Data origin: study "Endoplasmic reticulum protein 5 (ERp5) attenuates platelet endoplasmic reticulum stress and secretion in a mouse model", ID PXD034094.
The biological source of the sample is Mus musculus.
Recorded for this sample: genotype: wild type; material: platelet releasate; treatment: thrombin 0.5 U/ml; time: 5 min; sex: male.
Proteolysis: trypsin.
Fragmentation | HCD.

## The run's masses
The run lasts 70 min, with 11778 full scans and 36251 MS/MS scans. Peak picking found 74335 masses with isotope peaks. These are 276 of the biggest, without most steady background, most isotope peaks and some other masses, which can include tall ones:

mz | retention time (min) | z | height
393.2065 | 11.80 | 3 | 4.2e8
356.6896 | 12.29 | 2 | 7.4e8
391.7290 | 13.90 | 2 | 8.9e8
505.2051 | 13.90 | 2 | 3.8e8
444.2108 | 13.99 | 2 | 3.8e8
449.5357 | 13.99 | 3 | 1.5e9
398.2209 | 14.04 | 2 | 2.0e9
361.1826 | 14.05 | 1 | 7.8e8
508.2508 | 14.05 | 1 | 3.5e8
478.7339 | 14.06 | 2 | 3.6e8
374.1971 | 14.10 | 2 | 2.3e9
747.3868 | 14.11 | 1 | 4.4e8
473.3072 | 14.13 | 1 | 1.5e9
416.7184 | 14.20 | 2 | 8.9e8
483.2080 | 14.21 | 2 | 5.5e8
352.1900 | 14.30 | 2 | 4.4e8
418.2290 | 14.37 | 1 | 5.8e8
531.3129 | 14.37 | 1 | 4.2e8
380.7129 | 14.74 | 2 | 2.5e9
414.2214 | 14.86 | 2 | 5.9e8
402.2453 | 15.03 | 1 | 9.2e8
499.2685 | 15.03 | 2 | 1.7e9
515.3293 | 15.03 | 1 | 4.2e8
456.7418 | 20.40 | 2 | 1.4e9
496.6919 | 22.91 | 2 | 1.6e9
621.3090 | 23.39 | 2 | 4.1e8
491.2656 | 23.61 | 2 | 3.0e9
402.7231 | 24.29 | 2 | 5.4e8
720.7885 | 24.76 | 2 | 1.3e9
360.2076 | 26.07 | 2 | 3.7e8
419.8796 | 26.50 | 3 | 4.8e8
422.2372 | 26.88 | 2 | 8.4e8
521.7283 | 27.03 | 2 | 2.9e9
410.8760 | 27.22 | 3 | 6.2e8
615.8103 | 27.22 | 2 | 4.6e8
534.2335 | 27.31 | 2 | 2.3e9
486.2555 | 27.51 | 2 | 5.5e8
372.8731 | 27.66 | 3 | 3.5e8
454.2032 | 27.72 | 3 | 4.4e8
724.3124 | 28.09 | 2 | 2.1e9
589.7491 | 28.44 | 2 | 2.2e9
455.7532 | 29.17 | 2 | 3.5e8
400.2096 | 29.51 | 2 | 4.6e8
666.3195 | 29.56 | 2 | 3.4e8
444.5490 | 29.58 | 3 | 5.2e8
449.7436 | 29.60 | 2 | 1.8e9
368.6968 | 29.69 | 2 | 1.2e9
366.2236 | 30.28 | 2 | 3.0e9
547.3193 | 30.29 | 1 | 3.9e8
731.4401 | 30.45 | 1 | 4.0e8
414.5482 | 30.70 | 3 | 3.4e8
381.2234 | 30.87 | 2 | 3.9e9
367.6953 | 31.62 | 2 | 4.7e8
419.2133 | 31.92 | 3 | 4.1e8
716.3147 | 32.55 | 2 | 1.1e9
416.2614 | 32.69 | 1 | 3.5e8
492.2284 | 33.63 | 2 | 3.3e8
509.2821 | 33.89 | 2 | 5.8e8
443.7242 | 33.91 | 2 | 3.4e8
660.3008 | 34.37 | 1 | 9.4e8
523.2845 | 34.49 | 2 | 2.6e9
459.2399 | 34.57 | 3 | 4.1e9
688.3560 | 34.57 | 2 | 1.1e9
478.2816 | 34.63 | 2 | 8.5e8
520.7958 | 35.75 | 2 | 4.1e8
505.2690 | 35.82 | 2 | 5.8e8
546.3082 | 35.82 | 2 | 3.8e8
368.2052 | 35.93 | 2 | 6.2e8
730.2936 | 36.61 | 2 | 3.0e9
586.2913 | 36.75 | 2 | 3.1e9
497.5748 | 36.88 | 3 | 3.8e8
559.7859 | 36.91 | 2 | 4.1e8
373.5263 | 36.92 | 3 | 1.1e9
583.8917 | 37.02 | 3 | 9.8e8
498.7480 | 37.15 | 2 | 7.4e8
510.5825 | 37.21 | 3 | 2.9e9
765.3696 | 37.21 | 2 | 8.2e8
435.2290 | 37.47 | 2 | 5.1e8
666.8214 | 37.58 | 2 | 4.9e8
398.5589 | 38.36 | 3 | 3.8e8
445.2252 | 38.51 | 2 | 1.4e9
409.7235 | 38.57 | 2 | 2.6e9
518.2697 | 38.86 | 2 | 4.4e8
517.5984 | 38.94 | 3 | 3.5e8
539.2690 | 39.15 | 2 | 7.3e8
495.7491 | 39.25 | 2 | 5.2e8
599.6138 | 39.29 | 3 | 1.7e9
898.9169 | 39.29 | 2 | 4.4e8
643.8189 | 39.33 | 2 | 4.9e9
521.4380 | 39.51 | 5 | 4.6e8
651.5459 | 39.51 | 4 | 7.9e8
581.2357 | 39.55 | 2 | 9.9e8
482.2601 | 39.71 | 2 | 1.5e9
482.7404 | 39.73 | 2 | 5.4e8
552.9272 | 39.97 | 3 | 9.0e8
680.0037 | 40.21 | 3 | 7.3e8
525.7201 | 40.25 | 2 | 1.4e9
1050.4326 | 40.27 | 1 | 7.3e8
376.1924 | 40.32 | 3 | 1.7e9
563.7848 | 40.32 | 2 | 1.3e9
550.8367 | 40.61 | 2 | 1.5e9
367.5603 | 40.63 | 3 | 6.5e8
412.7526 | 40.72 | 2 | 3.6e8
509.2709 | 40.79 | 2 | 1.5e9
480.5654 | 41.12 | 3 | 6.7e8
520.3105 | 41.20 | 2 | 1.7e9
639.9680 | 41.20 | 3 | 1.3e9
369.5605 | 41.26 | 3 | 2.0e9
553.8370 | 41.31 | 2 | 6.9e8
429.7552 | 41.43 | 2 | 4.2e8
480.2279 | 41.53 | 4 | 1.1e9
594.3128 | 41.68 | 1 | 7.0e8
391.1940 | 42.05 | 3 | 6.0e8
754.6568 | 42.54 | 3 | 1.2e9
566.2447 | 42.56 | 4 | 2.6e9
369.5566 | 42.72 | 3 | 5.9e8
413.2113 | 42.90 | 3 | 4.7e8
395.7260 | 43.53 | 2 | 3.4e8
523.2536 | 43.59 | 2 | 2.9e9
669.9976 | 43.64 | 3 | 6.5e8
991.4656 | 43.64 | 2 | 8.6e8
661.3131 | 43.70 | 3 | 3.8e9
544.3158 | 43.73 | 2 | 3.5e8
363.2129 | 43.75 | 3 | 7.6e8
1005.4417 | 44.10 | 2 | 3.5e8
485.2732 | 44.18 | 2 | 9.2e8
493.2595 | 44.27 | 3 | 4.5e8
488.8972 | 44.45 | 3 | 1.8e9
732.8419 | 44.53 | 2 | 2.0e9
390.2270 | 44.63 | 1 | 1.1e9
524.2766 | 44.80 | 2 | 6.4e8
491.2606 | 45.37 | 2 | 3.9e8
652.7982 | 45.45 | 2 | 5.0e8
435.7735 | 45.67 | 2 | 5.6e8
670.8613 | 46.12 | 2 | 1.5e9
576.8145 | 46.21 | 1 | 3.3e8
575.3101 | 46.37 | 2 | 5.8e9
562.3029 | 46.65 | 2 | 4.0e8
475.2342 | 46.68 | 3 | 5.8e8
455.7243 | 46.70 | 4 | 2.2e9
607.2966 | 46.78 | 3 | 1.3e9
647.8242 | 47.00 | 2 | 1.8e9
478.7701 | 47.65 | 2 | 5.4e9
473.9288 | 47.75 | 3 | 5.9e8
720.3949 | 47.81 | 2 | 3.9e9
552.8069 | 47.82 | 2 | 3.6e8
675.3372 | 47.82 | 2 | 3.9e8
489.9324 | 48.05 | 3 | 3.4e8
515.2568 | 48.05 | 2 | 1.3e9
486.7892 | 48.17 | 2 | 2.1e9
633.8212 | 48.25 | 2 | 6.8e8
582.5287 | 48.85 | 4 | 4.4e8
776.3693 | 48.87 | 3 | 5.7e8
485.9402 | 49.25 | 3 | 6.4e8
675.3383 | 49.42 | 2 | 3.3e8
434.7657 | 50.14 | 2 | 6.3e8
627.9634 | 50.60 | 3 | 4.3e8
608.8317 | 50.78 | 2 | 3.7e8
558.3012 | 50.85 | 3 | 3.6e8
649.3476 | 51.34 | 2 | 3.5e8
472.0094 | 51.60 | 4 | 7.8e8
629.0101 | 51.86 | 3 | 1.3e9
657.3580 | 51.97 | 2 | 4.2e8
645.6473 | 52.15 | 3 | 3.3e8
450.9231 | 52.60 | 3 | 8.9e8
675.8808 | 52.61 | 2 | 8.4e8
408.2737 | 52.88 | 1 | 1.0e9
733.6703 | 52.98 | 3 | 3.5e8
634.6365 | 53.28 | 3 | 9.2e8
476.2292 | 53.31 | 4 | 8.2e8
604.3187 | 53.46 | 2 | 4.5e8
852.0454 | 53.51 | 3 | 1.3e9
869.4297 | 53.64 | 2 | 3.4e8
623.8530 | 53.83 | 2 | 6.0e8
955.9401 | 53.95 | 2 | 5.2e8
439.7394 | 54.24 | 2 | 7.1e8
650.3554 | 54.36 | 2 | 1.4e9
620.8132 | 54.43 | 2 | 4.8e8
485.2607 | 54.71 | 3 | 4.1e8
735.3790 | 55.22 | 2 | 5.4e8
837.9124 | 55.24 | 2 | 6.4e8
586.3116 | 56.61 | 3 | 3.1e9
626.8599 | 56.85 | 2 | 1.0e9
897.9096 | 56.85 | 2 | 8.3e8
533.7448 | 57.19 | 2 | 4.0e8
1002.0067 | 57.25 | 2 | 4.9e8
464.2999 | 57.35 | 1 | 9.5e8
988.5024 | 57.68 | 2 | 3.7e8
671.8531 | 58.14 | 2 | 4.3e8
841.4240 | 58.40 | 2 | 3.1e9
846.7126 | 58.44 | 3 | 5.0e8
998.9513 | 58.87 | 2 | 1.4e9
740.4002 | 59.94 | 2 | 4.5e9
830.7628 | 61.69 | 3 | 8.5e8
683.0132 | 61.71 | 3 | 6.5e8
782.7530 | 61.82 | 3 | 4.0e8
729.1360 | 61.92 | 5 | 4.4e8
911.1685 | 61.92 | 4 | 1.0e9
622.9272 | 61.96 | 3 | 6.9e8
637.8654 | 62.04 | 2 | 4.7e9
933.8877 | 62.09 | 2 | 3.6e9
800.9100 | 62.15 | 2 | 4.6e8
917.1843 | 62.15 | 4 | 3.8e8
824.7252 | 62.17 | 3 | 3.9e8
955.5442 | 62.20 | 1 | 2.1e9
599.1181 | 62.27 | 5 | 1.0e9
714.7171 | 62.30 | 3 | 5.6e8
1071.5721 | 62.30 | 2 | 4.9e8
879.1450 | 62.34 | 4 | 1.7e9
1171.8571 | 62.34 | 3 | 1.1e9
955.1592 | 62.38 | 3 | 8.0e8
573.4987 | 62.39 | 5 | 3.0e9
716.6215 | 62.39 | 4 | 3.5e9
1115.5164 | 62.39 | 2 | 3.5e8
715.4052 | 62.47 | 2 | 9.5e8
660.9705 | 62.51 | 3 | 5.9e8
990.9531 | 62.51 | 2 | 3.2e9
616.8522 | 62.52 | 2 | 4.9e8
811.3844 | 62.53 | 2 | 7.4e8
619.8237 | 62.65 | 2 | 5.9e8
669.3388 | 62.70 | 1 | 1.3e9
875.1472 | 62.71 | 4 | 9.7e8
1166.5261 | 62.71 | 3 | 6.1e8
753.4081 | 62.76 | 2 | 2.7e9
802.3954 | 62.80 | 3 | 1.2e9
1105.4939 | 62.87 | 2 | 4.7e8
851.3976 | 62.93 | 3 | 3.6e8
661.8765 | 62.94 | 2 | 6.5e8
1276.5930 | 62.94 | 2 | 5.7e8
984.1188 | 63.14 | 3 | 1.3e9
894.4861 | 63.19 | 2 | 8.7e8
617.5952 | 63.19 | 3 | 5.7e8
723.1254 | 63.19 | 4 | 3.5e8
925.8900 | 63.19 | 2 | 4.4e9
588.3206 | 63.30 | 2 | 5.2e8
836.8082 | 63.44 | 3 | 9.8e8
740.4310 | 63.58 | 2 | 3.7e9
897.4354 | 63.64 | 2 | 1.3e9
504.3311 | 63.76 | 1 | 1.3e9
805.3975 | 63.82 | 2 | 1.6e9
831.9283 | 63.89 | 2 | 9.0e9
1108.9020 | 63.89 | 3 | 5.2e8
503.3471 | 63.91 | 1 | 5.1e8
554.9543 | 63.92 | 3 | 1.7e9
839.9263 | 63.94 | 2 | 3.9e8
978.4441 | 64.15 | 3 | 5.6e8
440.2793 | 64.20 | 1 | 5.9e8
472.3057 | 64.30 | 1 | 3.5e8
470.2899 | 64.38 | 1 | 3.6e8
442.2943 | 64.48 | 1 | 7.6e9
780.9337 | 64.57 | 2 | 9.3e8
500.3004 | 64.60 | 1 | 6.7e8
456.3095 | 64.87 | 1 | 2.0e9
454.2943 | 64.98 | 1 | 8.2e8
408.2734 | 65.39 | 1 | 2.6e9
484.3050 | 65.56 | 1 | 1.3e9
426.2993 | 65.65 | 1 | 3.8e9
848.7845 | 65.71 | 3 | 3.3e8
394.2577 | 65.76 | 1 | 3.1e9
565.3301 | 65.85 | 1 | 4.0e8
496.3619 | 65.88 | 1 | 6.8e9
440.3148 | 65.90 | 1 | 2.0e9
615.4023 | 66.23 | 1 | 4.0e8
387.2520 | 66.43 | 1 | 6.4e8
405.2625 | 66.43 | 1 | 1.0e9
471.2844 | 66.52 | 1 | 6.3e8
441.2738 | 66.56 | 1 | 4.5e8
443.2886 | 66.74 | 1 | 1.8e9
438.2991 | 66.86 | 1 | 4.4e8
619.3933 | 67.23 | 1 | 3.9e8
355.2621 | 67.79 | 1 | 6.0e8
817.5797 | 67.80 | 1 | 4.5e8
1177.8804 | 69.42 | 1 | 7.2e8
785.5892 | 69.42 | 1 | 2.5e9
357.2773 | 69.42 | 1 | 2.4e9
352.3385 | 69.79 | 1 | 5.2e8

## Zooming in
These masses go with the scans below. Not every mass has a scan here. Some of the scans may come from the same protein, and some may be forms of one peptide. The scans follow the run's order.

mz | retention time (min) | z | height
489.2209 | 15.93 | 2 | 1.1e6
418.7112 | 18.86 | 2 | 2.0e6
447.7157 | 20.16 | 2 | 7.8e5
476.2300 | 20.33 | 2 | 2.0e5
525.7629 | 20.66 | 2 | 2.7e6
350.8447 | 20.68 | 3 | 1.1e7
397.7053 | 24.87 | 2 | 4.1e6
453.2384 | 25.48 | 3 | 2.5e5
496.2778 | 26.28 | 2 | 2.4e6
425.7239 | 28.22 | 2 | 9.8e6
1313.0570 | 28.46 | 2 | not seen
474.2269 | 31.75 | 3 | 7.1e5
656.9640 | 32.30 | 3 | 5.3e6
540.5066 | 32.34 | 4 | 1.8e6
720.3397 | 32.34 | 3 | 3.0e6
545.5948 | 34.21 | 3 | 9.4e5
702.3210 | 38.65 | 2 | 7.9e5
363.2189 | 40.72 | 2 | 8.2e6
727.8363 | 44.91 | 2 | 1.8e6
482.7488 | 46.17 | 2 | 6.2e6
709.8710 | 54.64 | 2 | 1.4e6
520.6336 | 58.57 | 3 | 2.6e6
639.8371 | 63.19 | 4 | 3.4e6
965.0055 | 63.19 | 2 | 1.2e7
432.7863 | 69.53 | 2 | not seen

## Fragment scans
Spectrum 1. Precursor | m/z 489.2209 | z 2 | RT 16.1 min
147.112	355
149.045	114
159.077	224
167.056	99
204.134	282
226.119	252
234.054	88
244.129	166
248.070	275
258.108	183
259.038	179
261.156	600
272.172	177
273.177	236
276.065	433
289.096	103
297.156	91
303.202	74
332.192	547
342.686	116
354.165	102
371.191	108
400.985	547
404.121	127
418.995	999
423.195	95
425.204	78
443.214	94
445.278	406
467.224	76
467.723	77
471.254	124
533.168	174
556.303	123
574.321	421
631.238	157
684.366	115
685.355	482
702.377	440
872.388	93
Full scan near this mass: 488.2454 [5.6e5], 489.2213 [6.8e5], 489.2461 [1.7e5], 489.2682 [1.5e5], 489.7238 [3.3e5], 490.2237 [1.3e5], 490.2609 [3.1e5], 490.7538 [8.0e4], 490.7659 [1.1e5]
What each peak is:
* 147.112 = y1
* 244.129 = y2-17
* 248.070 = a2
* 258.108 = int. QE
* 261.156 = y2
* 276.065 = b2
* 289.096 = int. C(cam)Q
* 332.192 = y3
* 342.686 = y6-18^2+
* 371.191 = int. QEI
* 404.121 = b3
* 423.195 = y7-17^2+
* 445.278 = y4
* 533.168 = b4
* 574.321 = y5
* 684.366 = y6-18
* 685.355 = y6-17
* 702.377 = y6
Possible peptides: {"DC(cam)QEIANK": "99%"}

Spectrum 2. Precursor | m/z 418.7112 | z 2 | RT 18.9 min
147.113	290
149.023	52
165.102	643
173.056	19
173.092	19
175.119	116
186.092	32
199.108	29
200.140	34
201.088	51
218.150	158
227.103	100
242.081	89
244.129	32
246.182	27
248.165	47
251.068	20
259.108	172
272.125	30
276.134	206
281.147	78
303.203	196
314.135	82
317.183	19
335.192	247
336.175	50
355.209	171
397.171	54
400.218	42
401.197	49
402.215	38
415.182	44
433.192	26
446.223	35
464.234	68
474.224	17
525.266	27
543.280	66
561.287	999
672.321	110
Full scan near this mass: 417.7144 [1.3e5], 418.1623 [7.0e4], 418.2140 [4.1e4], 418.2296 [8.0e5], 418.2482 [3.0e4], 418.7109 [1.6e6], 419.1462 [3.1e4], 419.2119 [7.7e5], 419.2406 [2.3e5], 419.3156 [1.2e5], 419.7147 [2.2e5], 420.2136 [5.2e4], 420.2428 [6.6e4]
What each peak is:
* 147.113 = y1
* 199.108 = int. PE-28
* 227.103 = int. PE
* 259.108 = b2-17
* 276.134 = b2
* 281.147 = y5^2+
* 314.135 = int. PES
* 317.183 = y3-18
* 335.192 = y3
* 336.175 = y6-18^2+
* 415.182 = int. PEST
* 446.223 = y4-18
* 464.234 = y4
* 543.280 = y5-18
* 561.287 = y5
* 672.321 = y6-17
Possible peptides: {"FQPESTK": "99%"}

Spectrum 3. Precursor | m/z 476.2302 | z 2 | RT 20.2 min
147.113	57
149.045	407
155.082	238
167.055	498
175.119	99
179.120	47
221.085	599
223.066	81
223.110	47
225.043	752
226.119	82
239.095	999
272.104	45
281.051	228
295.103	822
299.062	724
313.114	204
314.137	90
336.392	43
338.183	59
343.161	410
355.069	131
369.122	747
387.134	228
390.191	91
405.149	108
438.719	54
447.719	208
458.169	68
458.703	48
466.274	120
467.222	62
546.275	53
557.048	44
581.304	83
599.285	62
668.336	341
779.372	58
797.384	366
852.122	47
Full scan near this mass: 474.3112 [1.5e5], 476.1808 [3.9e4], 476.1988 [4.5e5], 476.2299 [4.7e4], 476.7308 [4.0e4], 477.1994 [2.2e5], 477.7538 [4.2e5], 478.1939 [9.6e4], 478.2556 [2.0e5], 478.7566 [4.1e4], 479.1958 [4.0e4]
What each peak is:
* 155.082 = b2
* 175.119 = y1
* 338.183 = y2
* 390.191 = y6-18^2+
* 438.719 = y7-18^2+
* 447.719 = y7^2+
* 466.274 = y3
* 467.222 = p-18^2+
* 581.304 = y4
* 668.336 = y5
* 779.372 = y6-18
* 797.384 = y6
Possible peptides: {"GPESDKYR": "99%"}

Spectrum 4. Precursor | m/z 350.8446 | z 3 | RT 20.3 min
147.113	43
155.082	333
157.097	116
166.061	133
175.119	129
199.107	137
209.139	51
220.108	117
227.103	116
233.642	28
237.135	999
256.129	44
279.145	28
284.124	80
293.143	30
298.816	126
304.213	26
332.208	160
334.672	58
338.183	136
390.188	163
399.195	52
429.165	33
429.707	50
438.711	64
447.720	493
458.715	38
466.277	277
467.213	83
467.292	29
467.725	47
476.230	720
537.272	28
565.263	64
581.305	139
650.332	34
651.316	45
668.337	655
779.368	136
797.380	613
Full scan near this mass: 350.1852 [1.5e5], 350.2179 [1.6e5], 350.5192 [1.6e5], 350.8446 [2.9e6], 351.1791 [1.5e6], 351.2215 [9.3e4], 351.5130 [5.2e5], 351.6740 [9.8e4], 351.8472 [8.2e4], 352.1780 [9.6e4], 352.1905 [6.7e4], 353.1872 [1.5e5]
Compared with scan 3, this peptide measures about 99.07 Da heavier. Recurring here: that scan's y1, y2, y3, y4, y5, y6 and y7^2+.
What each peak is:
* 155.082 = int. GP
* 157.097 = b2
* 175.119 = y1
* 199.107 = int. PE-28
* 227.103 = int. PE
* 233.642 = y3^2+
* 284.124 = int. GPE
* 298.816 = y7^3+
* 334.672 = y5^2+
* 338.183 = y2
* 390.188 = y6-18^2+
* 399.195 = y6^2+
* 429.165 = int. PESD
* 429.707 = b8-18^2+
* 438.711 = b8^2+
* 447.720 = y7^2+
* 466.277 = y3
* 476.230 = y8^2+
* 581.305 = y4
* 650.332 = y5-18
* 651.316 = y5-17
* 668.337 = y5
* 779.368 = y6-18
* 797.380 = y6
Possible peptides: {"VGPESDKYR": "99%"}

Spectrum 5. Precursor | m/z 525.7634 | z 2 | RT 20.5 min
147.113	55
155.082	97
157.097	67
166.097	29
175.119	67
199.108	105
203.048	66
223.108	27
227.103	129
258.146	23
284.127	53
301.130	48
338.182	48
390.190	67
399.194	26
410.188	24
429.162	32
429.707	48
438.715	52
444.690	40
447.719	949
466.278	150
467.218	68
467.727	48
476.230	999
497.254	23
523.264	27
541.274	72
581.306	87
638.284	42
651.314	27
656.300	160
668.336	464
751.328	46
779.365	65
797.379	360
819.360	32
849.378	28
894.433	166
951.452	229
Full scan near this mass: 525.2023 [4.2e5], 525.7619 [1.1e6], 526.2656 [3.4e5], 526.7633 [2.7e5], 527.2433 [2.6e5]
Same neutral mass as scan 4, at another charge and at about the same time. The peaks in common include scan 4's y2, y3, y4, y5, y6, y6^2+, y7^2+ and y8^2+.
What each peak is:
* 155.082 = int. GP
* 157.097 = b2
* 175.119 = y1
* 199.108 = int. PE-28
* 227.103 = int. PE
* 338.182 = y2
* 390.190 = y6-18^2+
* 399.194 = y6^2+
* 429.162 = int. PESD
* 429.707 = b8-18^2+
* 447.719 = y7^2+
* 466.278 = y3
* 476.230 = y8^2+
* 581.306 = y4
* 651.314 = y5-17
* 668.336 = y5
* 779.365 = y6-18
* 797.379 = y6
* 894.433 = y7
* 951.452 = y8
Possible peptides: {"VGPESDKYR": "99%"}

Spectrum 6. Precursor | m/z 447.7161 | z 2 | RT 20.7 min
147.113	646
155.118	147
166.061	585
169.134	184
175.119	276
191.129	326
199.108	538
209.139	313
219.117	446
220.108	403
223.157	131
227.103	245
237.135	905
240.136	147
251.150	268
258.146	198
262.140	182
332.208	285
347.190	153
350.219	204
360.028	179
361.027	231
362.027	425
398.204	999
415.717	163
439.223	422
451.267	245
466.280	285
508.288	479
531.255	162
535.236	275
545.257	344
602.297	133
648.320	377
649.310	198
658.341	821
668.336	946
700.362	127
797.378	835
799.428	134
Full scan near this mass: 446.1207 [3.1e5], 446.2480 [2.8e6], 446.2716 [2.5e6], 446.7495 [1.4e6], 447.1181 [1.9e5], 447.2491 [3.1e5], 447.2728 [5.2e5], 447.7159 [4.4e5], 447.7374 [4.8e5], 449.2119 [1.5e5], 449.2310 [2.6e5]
Against scan 3, the neutral mass is about 57.03 Da lighter. Recurring here: that scan's y1, y3, y5 and y6.
What each peak is:
* 175.119 = y1
* 199.108 = a2
* 227.103 = b2
* 466.280 = y3
* 668.336 = y5
* 797.378 = y6
Possible peptides: {"PESDKYR": "75%", "M(ox)VLSGEDK": "15%"}
The evidence is split between these peptides.

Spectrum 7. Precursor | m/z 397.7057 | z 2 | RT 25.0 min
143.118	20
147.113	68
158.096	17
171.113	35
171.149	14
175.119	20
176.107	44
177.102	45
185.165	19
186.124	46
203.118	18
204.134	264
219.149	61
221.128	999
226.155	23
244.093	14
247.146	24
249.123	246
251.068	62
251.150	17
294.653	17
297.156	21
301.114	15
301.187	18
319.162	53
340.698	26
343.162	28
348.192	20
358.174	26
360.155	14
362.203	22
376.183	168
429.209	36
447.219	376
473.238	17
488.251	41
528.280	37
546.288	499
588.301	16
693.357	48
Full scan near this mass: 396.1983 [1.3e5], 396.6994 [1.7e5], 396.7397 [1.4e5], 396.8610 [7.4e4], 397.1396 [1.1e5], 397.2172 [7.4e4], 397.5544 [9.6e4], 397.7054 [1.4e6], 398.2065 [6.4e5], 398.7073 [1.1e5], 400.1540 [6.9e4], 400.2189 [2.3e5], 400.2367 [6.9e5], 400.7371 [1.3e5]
What each peak is:
* 143.118 = int. VA-28
* 147.113 = y1
* 171.113 = int. VA
* 186.124 = y2-18
* 204.134 = y2
* 219.149 = int. FV-28
* 221.128 = a2
* 244.093 = int. AGD
* 247.146 = int. FV
* 249.123 = b2
* 301.114 = int. AGDG
* 319.162 = y3
* 343.162 = int. VAGD
* 348.192 = b3
* 358.174 = y4-18
* 376.183 = y4
* 429.209 = y5-18
* 447.219 = y5
* 528.280 = y6-18
* 546.288 = y6
* 693.357 = y7
Possible peptides: {"TFVAGDGK": "99%"}

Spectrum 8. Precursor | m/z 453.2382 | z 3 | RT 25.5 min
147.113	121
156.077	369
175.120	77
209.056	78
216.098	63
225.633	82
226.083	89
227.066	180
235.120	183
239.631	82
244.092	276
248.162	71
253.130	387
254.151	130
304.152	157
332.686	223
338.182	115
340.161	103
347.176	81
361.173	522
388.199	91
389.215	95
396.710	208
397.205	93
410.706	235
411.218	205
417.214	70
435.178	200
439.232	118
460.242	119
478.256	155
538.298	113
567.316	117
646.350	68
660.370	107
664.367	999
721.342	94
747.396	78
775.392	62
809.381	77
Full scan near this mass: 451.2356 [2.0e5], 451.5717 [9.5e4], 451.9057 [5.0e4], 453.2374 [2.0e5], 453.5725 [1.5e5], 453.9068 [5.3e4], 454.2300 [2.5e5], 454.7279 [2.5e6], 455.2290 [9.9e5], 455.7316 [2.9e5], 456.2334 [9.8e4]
What each peak is:
* 156.077 = y1
* 235.120 = y2-18
* 239.631 = b4^2+
* 253.130 = y2
* 304.152 = b5^2+
* 340.161 = y3
* 361.173 = b6^2+
* 410.706 = b7^2+
* 439.232 = y4
* 460.242 = b8^2+
* 478.256 = b4
* 538.298 = y5
* 721.342 = b6
Possible peptides: {"SRPHENVVVSPH": "99%"}

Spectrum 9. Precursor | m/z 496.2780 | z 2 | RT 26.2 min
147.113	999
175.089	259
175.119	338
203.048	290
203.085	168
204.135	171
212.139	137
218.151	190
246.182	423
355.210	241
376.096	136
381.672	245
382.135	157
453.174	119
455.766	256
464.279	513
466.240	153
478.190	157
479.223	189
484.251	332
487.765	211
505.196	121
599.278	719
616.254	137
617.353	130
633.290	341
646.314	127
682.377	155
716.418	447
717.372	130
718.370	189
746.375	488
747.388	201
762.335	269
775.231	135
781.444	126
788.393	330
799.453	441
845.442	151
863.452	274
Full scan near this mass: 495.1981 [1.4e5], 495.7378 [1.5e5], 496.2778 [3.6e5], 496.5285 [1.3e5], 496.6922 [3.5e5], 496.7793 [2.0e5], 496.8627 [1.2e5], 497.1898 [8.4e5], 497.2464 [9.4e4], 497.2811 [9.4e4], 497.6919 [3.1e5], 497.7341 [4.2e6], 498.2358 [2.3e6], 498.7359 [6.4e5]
What each peak is:
* 147.113 = y1
* 212.139 = b2-64
* 246.182 = y2
* 464.279 = p-64^2+
* 487.765 = p-17^2+
* 505.196 = int. M(ox)VEE
* 617.353 = y5
* 633.290 = b5
* 682.377 = b6-64
* 716.418 = y6
* 746.375 = b6
* 781.444 = b7-64
* 799.453 = y7-64
* 845.442 = b7
* 863.452 = y7
Possible peptides: {"KM(ox)VEEIVK": "99%"}

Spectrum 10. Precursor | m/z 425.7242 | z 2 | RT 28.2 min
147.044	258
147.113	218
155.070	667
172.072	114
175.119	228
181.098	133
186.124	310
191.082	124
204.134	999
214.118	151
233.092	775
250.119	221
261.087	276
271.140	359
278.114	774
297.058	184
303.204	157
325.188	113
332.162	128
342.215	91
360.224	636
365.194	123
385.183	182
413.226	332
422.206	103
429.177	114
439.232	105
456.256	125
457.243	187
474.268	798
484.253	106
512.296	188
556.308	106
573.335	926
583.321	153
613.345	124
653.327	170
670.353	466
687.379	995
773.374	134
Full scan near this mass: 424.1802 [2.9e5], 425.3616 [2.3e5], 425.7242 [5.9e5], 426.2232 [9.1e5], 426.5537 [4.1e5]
What each peak is:
* 147.113 = y1
* 172.072 = int. NG
* 186.124 = y2-18
* 204.134 = y2
* 214.118 = int. NV
* 250.119 = a2
* 261.087 = b2-17
* 271.140 = int. VNG
* 278.114 = b2
* 303.204 = y3
* 342.215 = y4-18
* 360.224 = y4
* 385.183 = int. NVNG
* 457.243 = y5-17
* 474.268 = y5
* 556.308 = y6-17
* 573.335 = y6
* 670.353 = y7-17
* 687.379 = y7
Possible peptides: {"YNVNGVGK": "99%"}
Probable second peptide in the scan: KEFVC(cam)TVTHR, 3+, precursor 426.22. Ions: y1 175.119, y3 413.226, y4 512.296, y5 613.345, y6 773.374

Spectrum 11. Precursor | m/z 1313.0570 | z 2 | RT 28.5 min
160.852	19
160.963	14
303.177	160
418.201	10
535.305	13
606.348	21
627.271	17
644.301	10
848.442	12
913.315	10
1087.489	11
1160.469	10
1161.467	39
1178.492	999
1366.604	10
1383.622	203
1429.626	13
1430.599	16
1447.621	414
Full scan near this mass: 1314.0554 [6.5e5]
What each peak is: nothing assigned
Possible peptides: no confident match

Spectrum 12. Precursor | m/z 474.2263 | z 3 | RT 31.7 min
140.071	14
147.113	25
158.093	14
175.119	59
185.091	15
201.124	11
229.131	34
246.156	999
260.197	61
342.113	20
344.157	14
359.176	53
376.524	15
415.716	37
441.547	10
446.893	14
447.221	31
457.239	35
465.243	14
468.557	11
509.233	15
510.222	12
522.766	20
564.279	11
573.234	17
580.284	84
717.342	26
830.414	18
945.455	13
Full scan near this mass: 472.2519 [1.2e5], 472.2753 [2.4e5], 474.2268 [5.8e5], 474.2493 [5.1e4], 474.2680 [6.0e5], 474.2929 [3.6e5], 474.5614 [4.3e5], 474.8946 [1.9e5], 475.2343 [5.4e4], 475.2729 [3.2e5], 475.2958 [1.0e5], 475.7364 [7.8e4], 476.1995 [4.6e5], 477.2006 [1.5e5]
What each peak is:
* 158.093 = y1-17
* 175.119 = y1
* 359.176 = y5^2+
* 415.716 = y6^2+
* 465.243 = int. VDLH
* 522.766 = y8^2+
* 573.234 = b5-18
* 580.284 = y4
* 717.342 = y5
* 945.455 = y7
Possible peptides: {"QTM(ox)VDLHNQYR": "99%"}

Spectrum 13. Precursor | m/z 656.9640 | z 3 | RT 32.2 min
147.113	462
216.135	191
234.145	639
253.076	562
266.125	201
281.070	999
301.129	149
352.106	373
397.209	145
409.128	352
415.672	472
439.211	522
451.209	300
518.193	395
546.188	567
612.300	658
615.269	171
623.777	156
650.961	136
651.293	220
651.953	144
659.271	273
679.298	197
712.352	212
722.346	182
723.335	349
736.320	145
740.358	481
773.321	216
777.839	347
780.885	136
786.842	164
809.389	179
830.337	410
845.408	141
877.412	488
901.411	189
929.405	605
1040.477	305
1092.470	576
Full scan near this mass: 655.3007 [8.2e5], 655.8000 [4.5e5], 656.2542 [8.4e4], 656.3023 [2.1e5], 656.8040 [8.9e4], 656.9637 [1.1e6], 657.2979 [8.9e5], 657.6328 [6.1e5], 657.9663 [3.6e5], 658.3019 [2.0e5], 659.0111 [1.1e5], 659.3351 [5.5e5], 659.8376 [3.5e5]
What each peak is:
* 147.113 = y1
* 216.135 = y2-18
* 234.145 = y2
* 253.076 = a2
* 266.125 = int. HQ
* 281.070 = b2
* 301.129 = int. YH
* 352.106 = b3
* 397.209 = y3
* 409.128 = b4
* 415.672 = b8^2+
* 439.211 = y8^2+
* 518.193 = a5
* 546.188 = b5
* 612.300 = y6
* 615.269 = b11^2+
* 650.961 = p-18^3+
* 651.293 = p-17^3+
* 659.271 = b6
* 679.298 = b12^2+
* 712.352 = y13^2+
* 722.346 = y7-18
* 723.335 = y7-17
* 736.320 = b14^2+
* 740.358 = y7
* 773.321 = b7
* 777.839 = b15-18^2+
* 780.885 = y14^2+
* 786.842 = b15^2+
* 809.389 = y15^2+
* 830.337 = b8
* 877.412 = y8
* 901.411 = a9
* 929.405 = b9
* 1040.477 = y9
* 1092.470 = b10
Possible peptides: {"C(pyrocam)HAGHLNGVYHQGGTYSK": "75%"}

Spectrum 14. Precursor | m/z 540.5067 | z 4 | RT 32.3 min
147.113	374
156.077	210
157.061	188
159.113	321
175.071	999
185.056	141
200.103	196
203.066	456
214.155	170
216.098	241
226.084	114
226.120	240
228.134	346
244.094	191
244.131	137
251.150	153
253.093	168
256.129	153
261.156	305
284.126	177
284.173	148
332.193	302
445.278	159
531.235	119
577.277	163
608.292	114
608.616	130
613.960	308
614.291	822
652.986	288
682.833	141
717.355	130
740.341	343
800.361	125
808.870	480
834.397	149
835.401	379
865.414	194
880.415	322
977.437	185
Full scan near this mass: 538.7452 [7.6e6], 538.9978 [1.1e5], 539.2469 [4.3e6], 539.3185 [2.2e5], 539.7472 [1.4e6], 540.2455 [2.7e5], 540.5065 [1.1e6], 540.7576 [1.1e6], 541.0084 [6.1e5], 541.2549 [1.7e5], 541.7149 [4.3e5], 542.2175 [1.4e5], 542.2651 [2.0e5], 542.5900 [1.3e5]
Against scan 1, this peptide measures about 1181.57 Da heavier. Shared peaks include that scan's y1, y2, y3 and y4.
What each peak is:
* 147.113 = y1
* 175.071 = a2
* 185.056 = b2-18
* 203.066 = b2
* 228.134 = int. VQ
* 244.131 = y2-17
* 251.150 = int. IH
* 253.093 = int. HD
* 261.156 = y2
* 284.126 = b3-18
* 332.193 = y3
* 445.278 = y4
* 577.277 = y15^3+
* 652.986 = y17^3+
* 682.833 = y12^2+
* 740.341 = y13^2+
* 800.361 = y14-17^2+
* 808.870 = y14^2+
* 865.414 = y15^2+
* 977.437 = y8
Possible peptides: {"DSVQIHDTTGKDC(cam)QEIANK": "99%"}

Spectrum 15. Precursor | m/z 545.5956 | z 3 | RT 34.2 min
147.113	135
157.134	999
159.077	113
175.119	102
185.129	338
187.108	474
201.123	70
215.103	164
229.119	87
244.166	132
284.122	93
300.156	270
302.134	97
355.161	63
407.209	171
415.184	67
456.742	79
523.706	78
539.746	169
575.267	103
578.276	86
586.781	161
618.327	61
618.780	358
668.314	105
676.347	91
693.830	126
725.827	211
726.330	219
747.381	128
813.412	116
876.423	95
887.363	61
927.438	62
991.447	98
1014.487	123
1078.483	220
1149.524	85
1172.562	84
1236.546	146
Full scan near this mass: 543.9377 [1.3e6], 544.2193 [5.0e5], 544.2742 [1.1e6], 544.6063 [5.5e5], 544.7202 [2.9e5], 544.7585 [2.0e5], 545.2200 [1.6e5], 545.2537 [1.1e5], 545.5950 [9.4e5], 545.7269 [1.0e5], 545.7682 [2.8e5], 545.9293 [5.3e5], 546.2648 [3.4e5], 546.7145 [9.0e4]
What each peak is:
* 147.113 = y1
* 157.134 = a2
* 159.077 = int. SA
* 185.129 = b2
* 187.108 = int. VS
* 201.123 = int. LD-28
* 215.103 = int. DV
* 229.119 = int. LD
* 244.166 = y2
* 284.122 = int. DVS-18
* 300.156 = b3
* 302.134 = int. DVS
* 539.746 = y9^2+
* 575.267 = y10^2+
* 586.781 = y11-64^2+
* 618.780 = y11^2+
* 668.314 = y12^2+
* 693.830 = y13-64^2+
* 725.827 = y13^2+
* 726.330 = y13^2+ iso1
* 747.381 = y6
* 876.423 = y7
* 991.447 = y8
* 1014.487 = y9-64
* 1078.483 = y9
* 1149.524 = y10
* 1172.562 = y11-64
* 1236.546 = y11
Possible peptides: {"ALDVSASDEEM(ox)ARPK": "99%"}

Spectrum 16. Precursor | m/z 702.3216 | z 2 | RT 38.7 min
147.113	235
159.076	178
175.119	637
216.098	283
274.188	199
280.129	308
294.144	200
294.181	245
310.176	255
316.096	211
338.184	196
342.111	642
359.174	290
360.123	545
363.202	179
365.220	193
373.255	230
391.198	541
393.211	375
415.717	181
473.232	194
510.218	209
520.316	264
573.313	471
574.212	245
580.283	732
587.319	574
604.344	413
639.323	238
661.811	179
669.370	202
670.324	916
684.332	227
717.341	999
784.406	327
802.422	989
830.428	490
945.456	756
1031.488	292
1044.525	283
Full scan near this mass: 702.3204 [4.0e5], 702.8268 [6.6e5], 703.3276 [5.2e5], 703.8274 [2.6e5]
Relative to scan 12, the neutral mass is about 17.03 Da lighter. Shared peaks include that scan's y1, y4, y5, y5^2+, y6^2+ and y7.
What each peak is:
* 175.119 = y1
* 338.184 = y2
* 342.111 = b3-18
* 359.174 = y5^2+
* 360.123 = b3
* 415.717 = y6^2+
* 473.232 = y7^2+
* 510.218 = b5-64
* 574.212 = b5
* 580.283 = y4
* 670.324 = p-64^2+
* 717.341 = y5
* 830.428 = y6
* 945.456 = y7
* 1044.525 = y8
Possible peptides: {"(pyro)-QTM(ox)VDLHNQYR": "99%"}

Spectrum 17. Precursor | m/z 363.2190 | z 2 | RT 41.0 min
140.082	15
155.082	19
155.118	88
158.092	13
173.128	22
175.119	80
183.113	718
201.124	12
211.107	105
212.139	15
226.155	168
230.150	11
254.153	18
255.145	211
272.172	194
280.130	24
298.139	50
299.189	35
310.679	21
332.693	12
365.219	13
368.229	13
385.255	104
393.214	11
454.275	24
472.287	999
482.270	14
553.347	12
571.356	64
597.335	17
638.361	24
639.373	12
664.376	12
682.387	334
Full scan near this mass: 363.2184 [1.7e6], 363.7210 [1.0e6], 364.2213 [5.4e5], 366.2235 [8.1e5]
What each peak is:
* 155.082 = b2
* 158.092 = y1-17
* 175.119 = y1
* 255.145 = y2-17
* 272.172 = y2
* 368.229 = y3-17
* 385.255 = y3
* 553.347 = y5-18
* 571.356 = y5
Possible peptides: {"AT(-h2o)SVLPR": "80%", "AT(-h2o)VSLPR": "10%"}
Two adjacent residues could be the other way round.

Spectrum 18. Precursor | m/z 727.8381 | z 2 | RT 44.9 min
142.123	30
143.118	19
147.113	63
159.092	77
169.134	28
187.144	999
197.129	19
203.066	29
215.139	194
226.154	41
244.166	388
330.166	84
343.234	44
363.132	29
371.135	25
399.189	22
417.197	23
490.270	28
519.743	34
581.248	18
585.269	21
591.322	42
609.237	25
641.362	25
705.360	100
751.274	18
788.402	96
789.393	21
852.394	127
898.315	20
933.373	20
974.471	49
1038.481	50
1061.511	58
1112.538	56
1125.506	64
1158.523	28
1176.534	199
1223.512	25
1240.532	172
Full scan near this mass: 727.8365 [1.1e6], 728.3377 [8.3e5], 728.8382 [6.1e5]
What each peak is:
* 147.113 = y1
* 159.092 = W immonium
* 187.144 = a2
* 197.129 = b2-18
* 203.066 = int. DS
* 215.139 = b2
* 226.154 = y2-18
* 244.166 = y2
* 330.166 = b3
* 343.234 = y3
* 363.132 = int. M(ox)NT
* 399.189 = b4-18
* 417.197 = b4
* 490.270 = y4
* 519.743 = y8^2+
* 585.269 = b5-18
* 591.322 = y5
* 641.362 = y6-64
* 705.360 = y6
* 788.402 = y7-64
* 852.394 = y7
* 974.471 = y8-64
* 1038.481 = y8
* 1061.511 = y9-64
* 1125.506 = y9
* 1176.534 = y10-64
* 1223.512 = y10-17
* 1240.532 = y10
Possible peptides: {"TIDSWM(ox)NTM(ox)VPK": "99%"}

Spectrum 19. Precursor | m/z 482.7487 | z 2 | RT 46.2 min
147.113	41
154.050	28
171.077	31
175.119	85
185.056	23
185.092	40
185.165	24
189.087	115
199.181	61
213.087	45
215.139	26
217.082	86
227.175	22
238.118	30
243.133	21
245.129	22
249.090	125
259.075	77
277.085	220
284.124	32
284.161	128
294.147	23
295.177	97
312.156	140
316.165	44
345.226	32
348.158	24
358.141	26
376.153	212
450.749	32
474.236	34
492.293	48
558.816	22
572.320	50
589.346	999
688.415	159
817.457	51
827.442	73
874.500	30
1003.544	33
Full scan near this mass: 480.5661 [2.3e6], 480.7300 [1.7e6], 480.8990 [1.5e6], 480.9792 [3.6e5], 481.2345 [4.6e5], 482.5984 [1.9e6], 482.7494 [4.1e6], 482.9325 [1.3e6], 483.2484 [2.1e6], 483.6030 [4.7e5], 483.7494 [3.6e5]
What each peak is:
* 175.119 = y1
* 213.087 = b2-64
* 245.129 = int. PF
* 249.090 = a2
* 259.075 = b2-18
* 277.085 = b2
* 295.177 = y5^2+
* 312.156 = b3-64
* 316.165 = int. PFA
* 345.226 = y3
* 348.158 = a3
* 358.141 = b3-18
* 376.153 = b3
* 450.749 = p-64^2+
* 474.236 = p-17^2+
* 492.293 = y4
* 572.320 = y5-17
* 589.346 = y5
* 688.415 = y6
* 817.457 = y7
Possible peptides: {"M(ox)EVPFAVR": "99%"}

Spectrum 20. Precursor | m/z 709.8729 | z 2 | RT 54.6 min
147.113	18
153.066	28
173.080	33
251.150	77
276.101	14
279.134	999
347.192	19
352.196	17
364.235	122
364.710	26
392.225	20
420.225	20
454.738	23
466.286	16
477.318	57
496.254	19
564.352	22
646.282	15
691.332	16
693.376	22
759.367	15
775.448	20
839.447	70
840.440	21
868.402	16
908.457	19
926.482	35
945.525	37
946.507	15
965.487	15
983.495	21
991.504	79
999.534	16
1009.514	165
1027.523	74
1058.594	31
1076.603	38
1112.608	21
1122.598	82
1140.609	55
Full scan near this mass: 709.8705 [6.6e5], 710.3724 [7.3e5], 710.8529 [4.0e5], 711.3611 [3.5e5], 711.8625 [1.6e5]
What each peak is:
* 251.150 = b2
* 276.101 = int. M(ox)Q
* 279.134 = y2
* 347.192 = b6-18^2+
* 364.235 = b3
* 420.225 = b7^2+
* 454.738 = b8-18^2+
* 477.318 = b4
* 564.352 = b5
* 691.332 = y6-17
* 693.376 = b6-18
* 775.448 = b7-64
* 839.447 = b7
* 908.457 = b8-18
* 926.482 = b8
* 991.504 = y9-64
* 999.534 = a9
* 1009.514 = b9-18
* 1027.523 = b9
* 1112.608 = a10
* 1122.598 = b10-18
* 1140.609 = b10
Possible peptides: {"IHLISM(ox)QSTIPY": "99%"}

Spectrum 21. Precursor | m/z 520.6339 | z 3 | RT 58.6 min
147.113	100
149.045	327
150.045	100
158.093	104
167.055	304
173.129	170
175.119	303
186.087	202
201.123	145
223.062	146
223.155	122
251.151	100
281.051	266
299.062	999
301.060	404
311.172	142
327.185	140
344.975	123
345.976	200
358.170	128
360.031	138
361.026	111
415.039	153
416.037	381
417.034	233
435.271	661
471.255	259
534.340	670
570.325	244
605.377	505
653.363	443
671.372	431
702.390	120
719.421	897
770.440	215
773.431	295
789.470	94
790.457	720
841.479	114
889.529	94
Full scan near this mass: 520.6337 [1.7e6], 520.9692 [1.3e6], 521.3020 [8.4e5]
What each peak is:
* 158.093 = y1-17
* 173.129 = int. VT-28
* 175.119 = y1
* 186.087 = int. AN
* 201.123 = int. VT
* 327.185 = b6-18^2+
* 358.170 = b3
* 435.271 = y3
* 471.255 = b4
* 534.340 = y4
* 570.325 = b5
* 605.377 = y5
* 653.363 = b6-18
* 671.372 = b6
* 702.390 = y6-17
* 719.421 = y6
* 770.440 = b7
* 773.431 = y7-17
* 790.457 = y7
* 841.479 = b8
* 889.529 = y8
Possible peptides: {"NKDIVTVANAVFLR": "99%"}

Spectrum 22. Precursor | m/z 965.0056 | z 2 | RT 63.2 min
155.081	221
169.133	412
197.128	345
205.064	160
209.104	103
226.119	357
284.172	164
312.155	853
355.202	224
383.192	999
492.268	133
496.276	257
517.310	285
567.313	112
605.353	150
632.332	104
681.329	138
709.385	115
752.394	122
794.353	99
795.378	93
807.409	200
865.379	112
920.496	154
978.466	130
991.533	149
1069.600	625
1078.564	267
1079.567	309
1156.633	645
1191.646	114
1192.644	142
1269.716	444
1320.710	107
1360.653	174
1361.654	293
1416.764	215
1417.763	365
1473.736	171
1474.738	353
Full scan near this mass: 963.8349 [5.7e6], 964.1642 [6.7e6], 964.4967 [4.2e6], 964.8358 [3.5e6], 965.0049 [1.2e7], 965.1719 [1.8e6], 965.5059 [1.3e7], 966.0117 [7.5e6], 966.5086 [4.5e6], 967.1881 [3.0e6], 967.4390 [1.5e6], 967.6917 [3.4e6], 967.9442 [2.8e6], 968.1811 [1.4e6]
What each peak is:
* 205.064 = b2
* 517.310 = y5
* 632.332 = y6
* 709.385 = b7-64
* 1069.600 = y10
* 1156.633 = y11
* 1269.716 = y12
Possible peptides: {"GM(ox)IDNLLSPNLIDGALTR": "90%"}

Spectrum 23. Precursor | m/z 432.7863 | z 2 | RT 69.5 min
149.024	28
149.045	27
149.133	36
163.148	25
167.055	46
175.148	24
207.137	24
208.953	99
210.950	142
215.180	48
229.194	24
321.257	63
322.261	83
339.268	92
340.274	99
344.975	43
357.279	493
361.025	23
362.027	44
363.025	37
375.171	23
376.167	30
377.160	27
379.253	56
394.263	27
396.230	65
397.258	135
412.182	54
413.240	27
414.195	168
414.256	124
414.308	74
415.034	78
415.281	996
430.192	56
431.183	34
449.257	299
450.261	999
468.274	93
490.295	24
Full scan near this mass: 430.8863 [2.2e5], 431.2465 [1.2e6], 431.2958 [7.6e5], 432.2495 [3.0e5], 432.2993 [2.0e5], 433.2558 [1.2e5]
What each peak is: nothing assigned
Possible peptides: unknown

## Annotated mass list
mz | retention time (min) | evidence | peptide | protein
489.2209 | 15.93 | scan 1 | DC(cam)QEIANK | Fgg
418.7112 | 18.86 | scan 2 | FQPESTK | Serpine2
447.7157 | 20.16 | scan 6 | PESDKYR (uncertain) | Fgg, if the peptide is right
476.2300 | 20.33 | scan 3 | GPESDKYR | Fgg
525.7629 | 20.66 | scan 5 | VGPESDKYR | Fgg
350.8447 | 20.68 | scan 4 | VGPESDKYR | Fgg
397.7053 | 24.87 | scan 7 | TFVAGDGK | Serpine2
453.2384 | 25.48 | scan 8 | SRPHENVVVSPH | Serpine2
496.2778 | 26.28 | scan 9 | KM(ox)VEEIVK | Fgg
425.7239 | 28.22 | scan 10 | YNVNGVGK | Serpine2
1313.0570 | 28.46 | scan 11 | no label | -
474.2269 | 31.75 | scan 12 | QTM(ox)VDLHNQYR | Pi16
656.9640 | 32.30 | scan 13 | C(pyrocam)HAGHLNGVYHQGGTYSK (uncertain) | Fgg, if the peptide is right
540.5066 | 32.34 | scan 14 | DSVQIHDTTGKDC(cam)QEIANK | Fgg
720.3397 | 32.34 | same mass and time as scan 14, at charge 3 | DSVQIHDTTGKDC(cam)QEIANK | Fgg
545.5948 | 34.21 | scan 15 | ALDVSASDEEM(ox)ARPK | Apeh
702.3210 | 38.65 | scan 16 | (pyro)-QTM(ox)VDLHNQYR | Pi16
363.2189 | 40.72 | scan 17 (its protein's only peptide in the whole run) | AT(-h2o)SVLPR (uncertain) | Spata7, if the peptide is right (rests on one peptide)
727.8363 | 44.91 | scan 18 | TIDSWM(ox)NTM(ox)VPK | Serpine2
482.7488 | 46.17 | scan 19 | M(ox)EVPFAVR | Serpine2
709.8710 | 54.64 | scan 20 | IHLISM(ox)QSTIPY | Fgg
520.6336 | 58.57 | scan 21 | NKDIVTVANAVFLR | Serpine2
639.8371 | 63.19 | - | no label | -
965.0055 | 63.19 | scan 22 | GM(ox)IDNLLSPNLIDGALTR | Serpine2
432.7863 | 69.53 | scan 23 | no label | -

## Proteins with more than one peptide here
- Scans 1, 3, 4, 5, 9, 14 and 20: 6 peptides of Fibrinogen gamma chain (Fgg, Q8VCM7). These scans cover residues 113-120, 166-184, 258-269 and 292-300 of its 436 residues. Scans 6 and 13 may belong here too.
- Scans 2, 7, 8, 10, 18, 19, 21 and 22: 8 peptides of Glia-derived nexin (Serpine2, Q07235). These scans cover residues 45-56, 83-90, 104-117, 122-129, 163-180, 197-203, 206-213 and 276-287 of its 397 residues.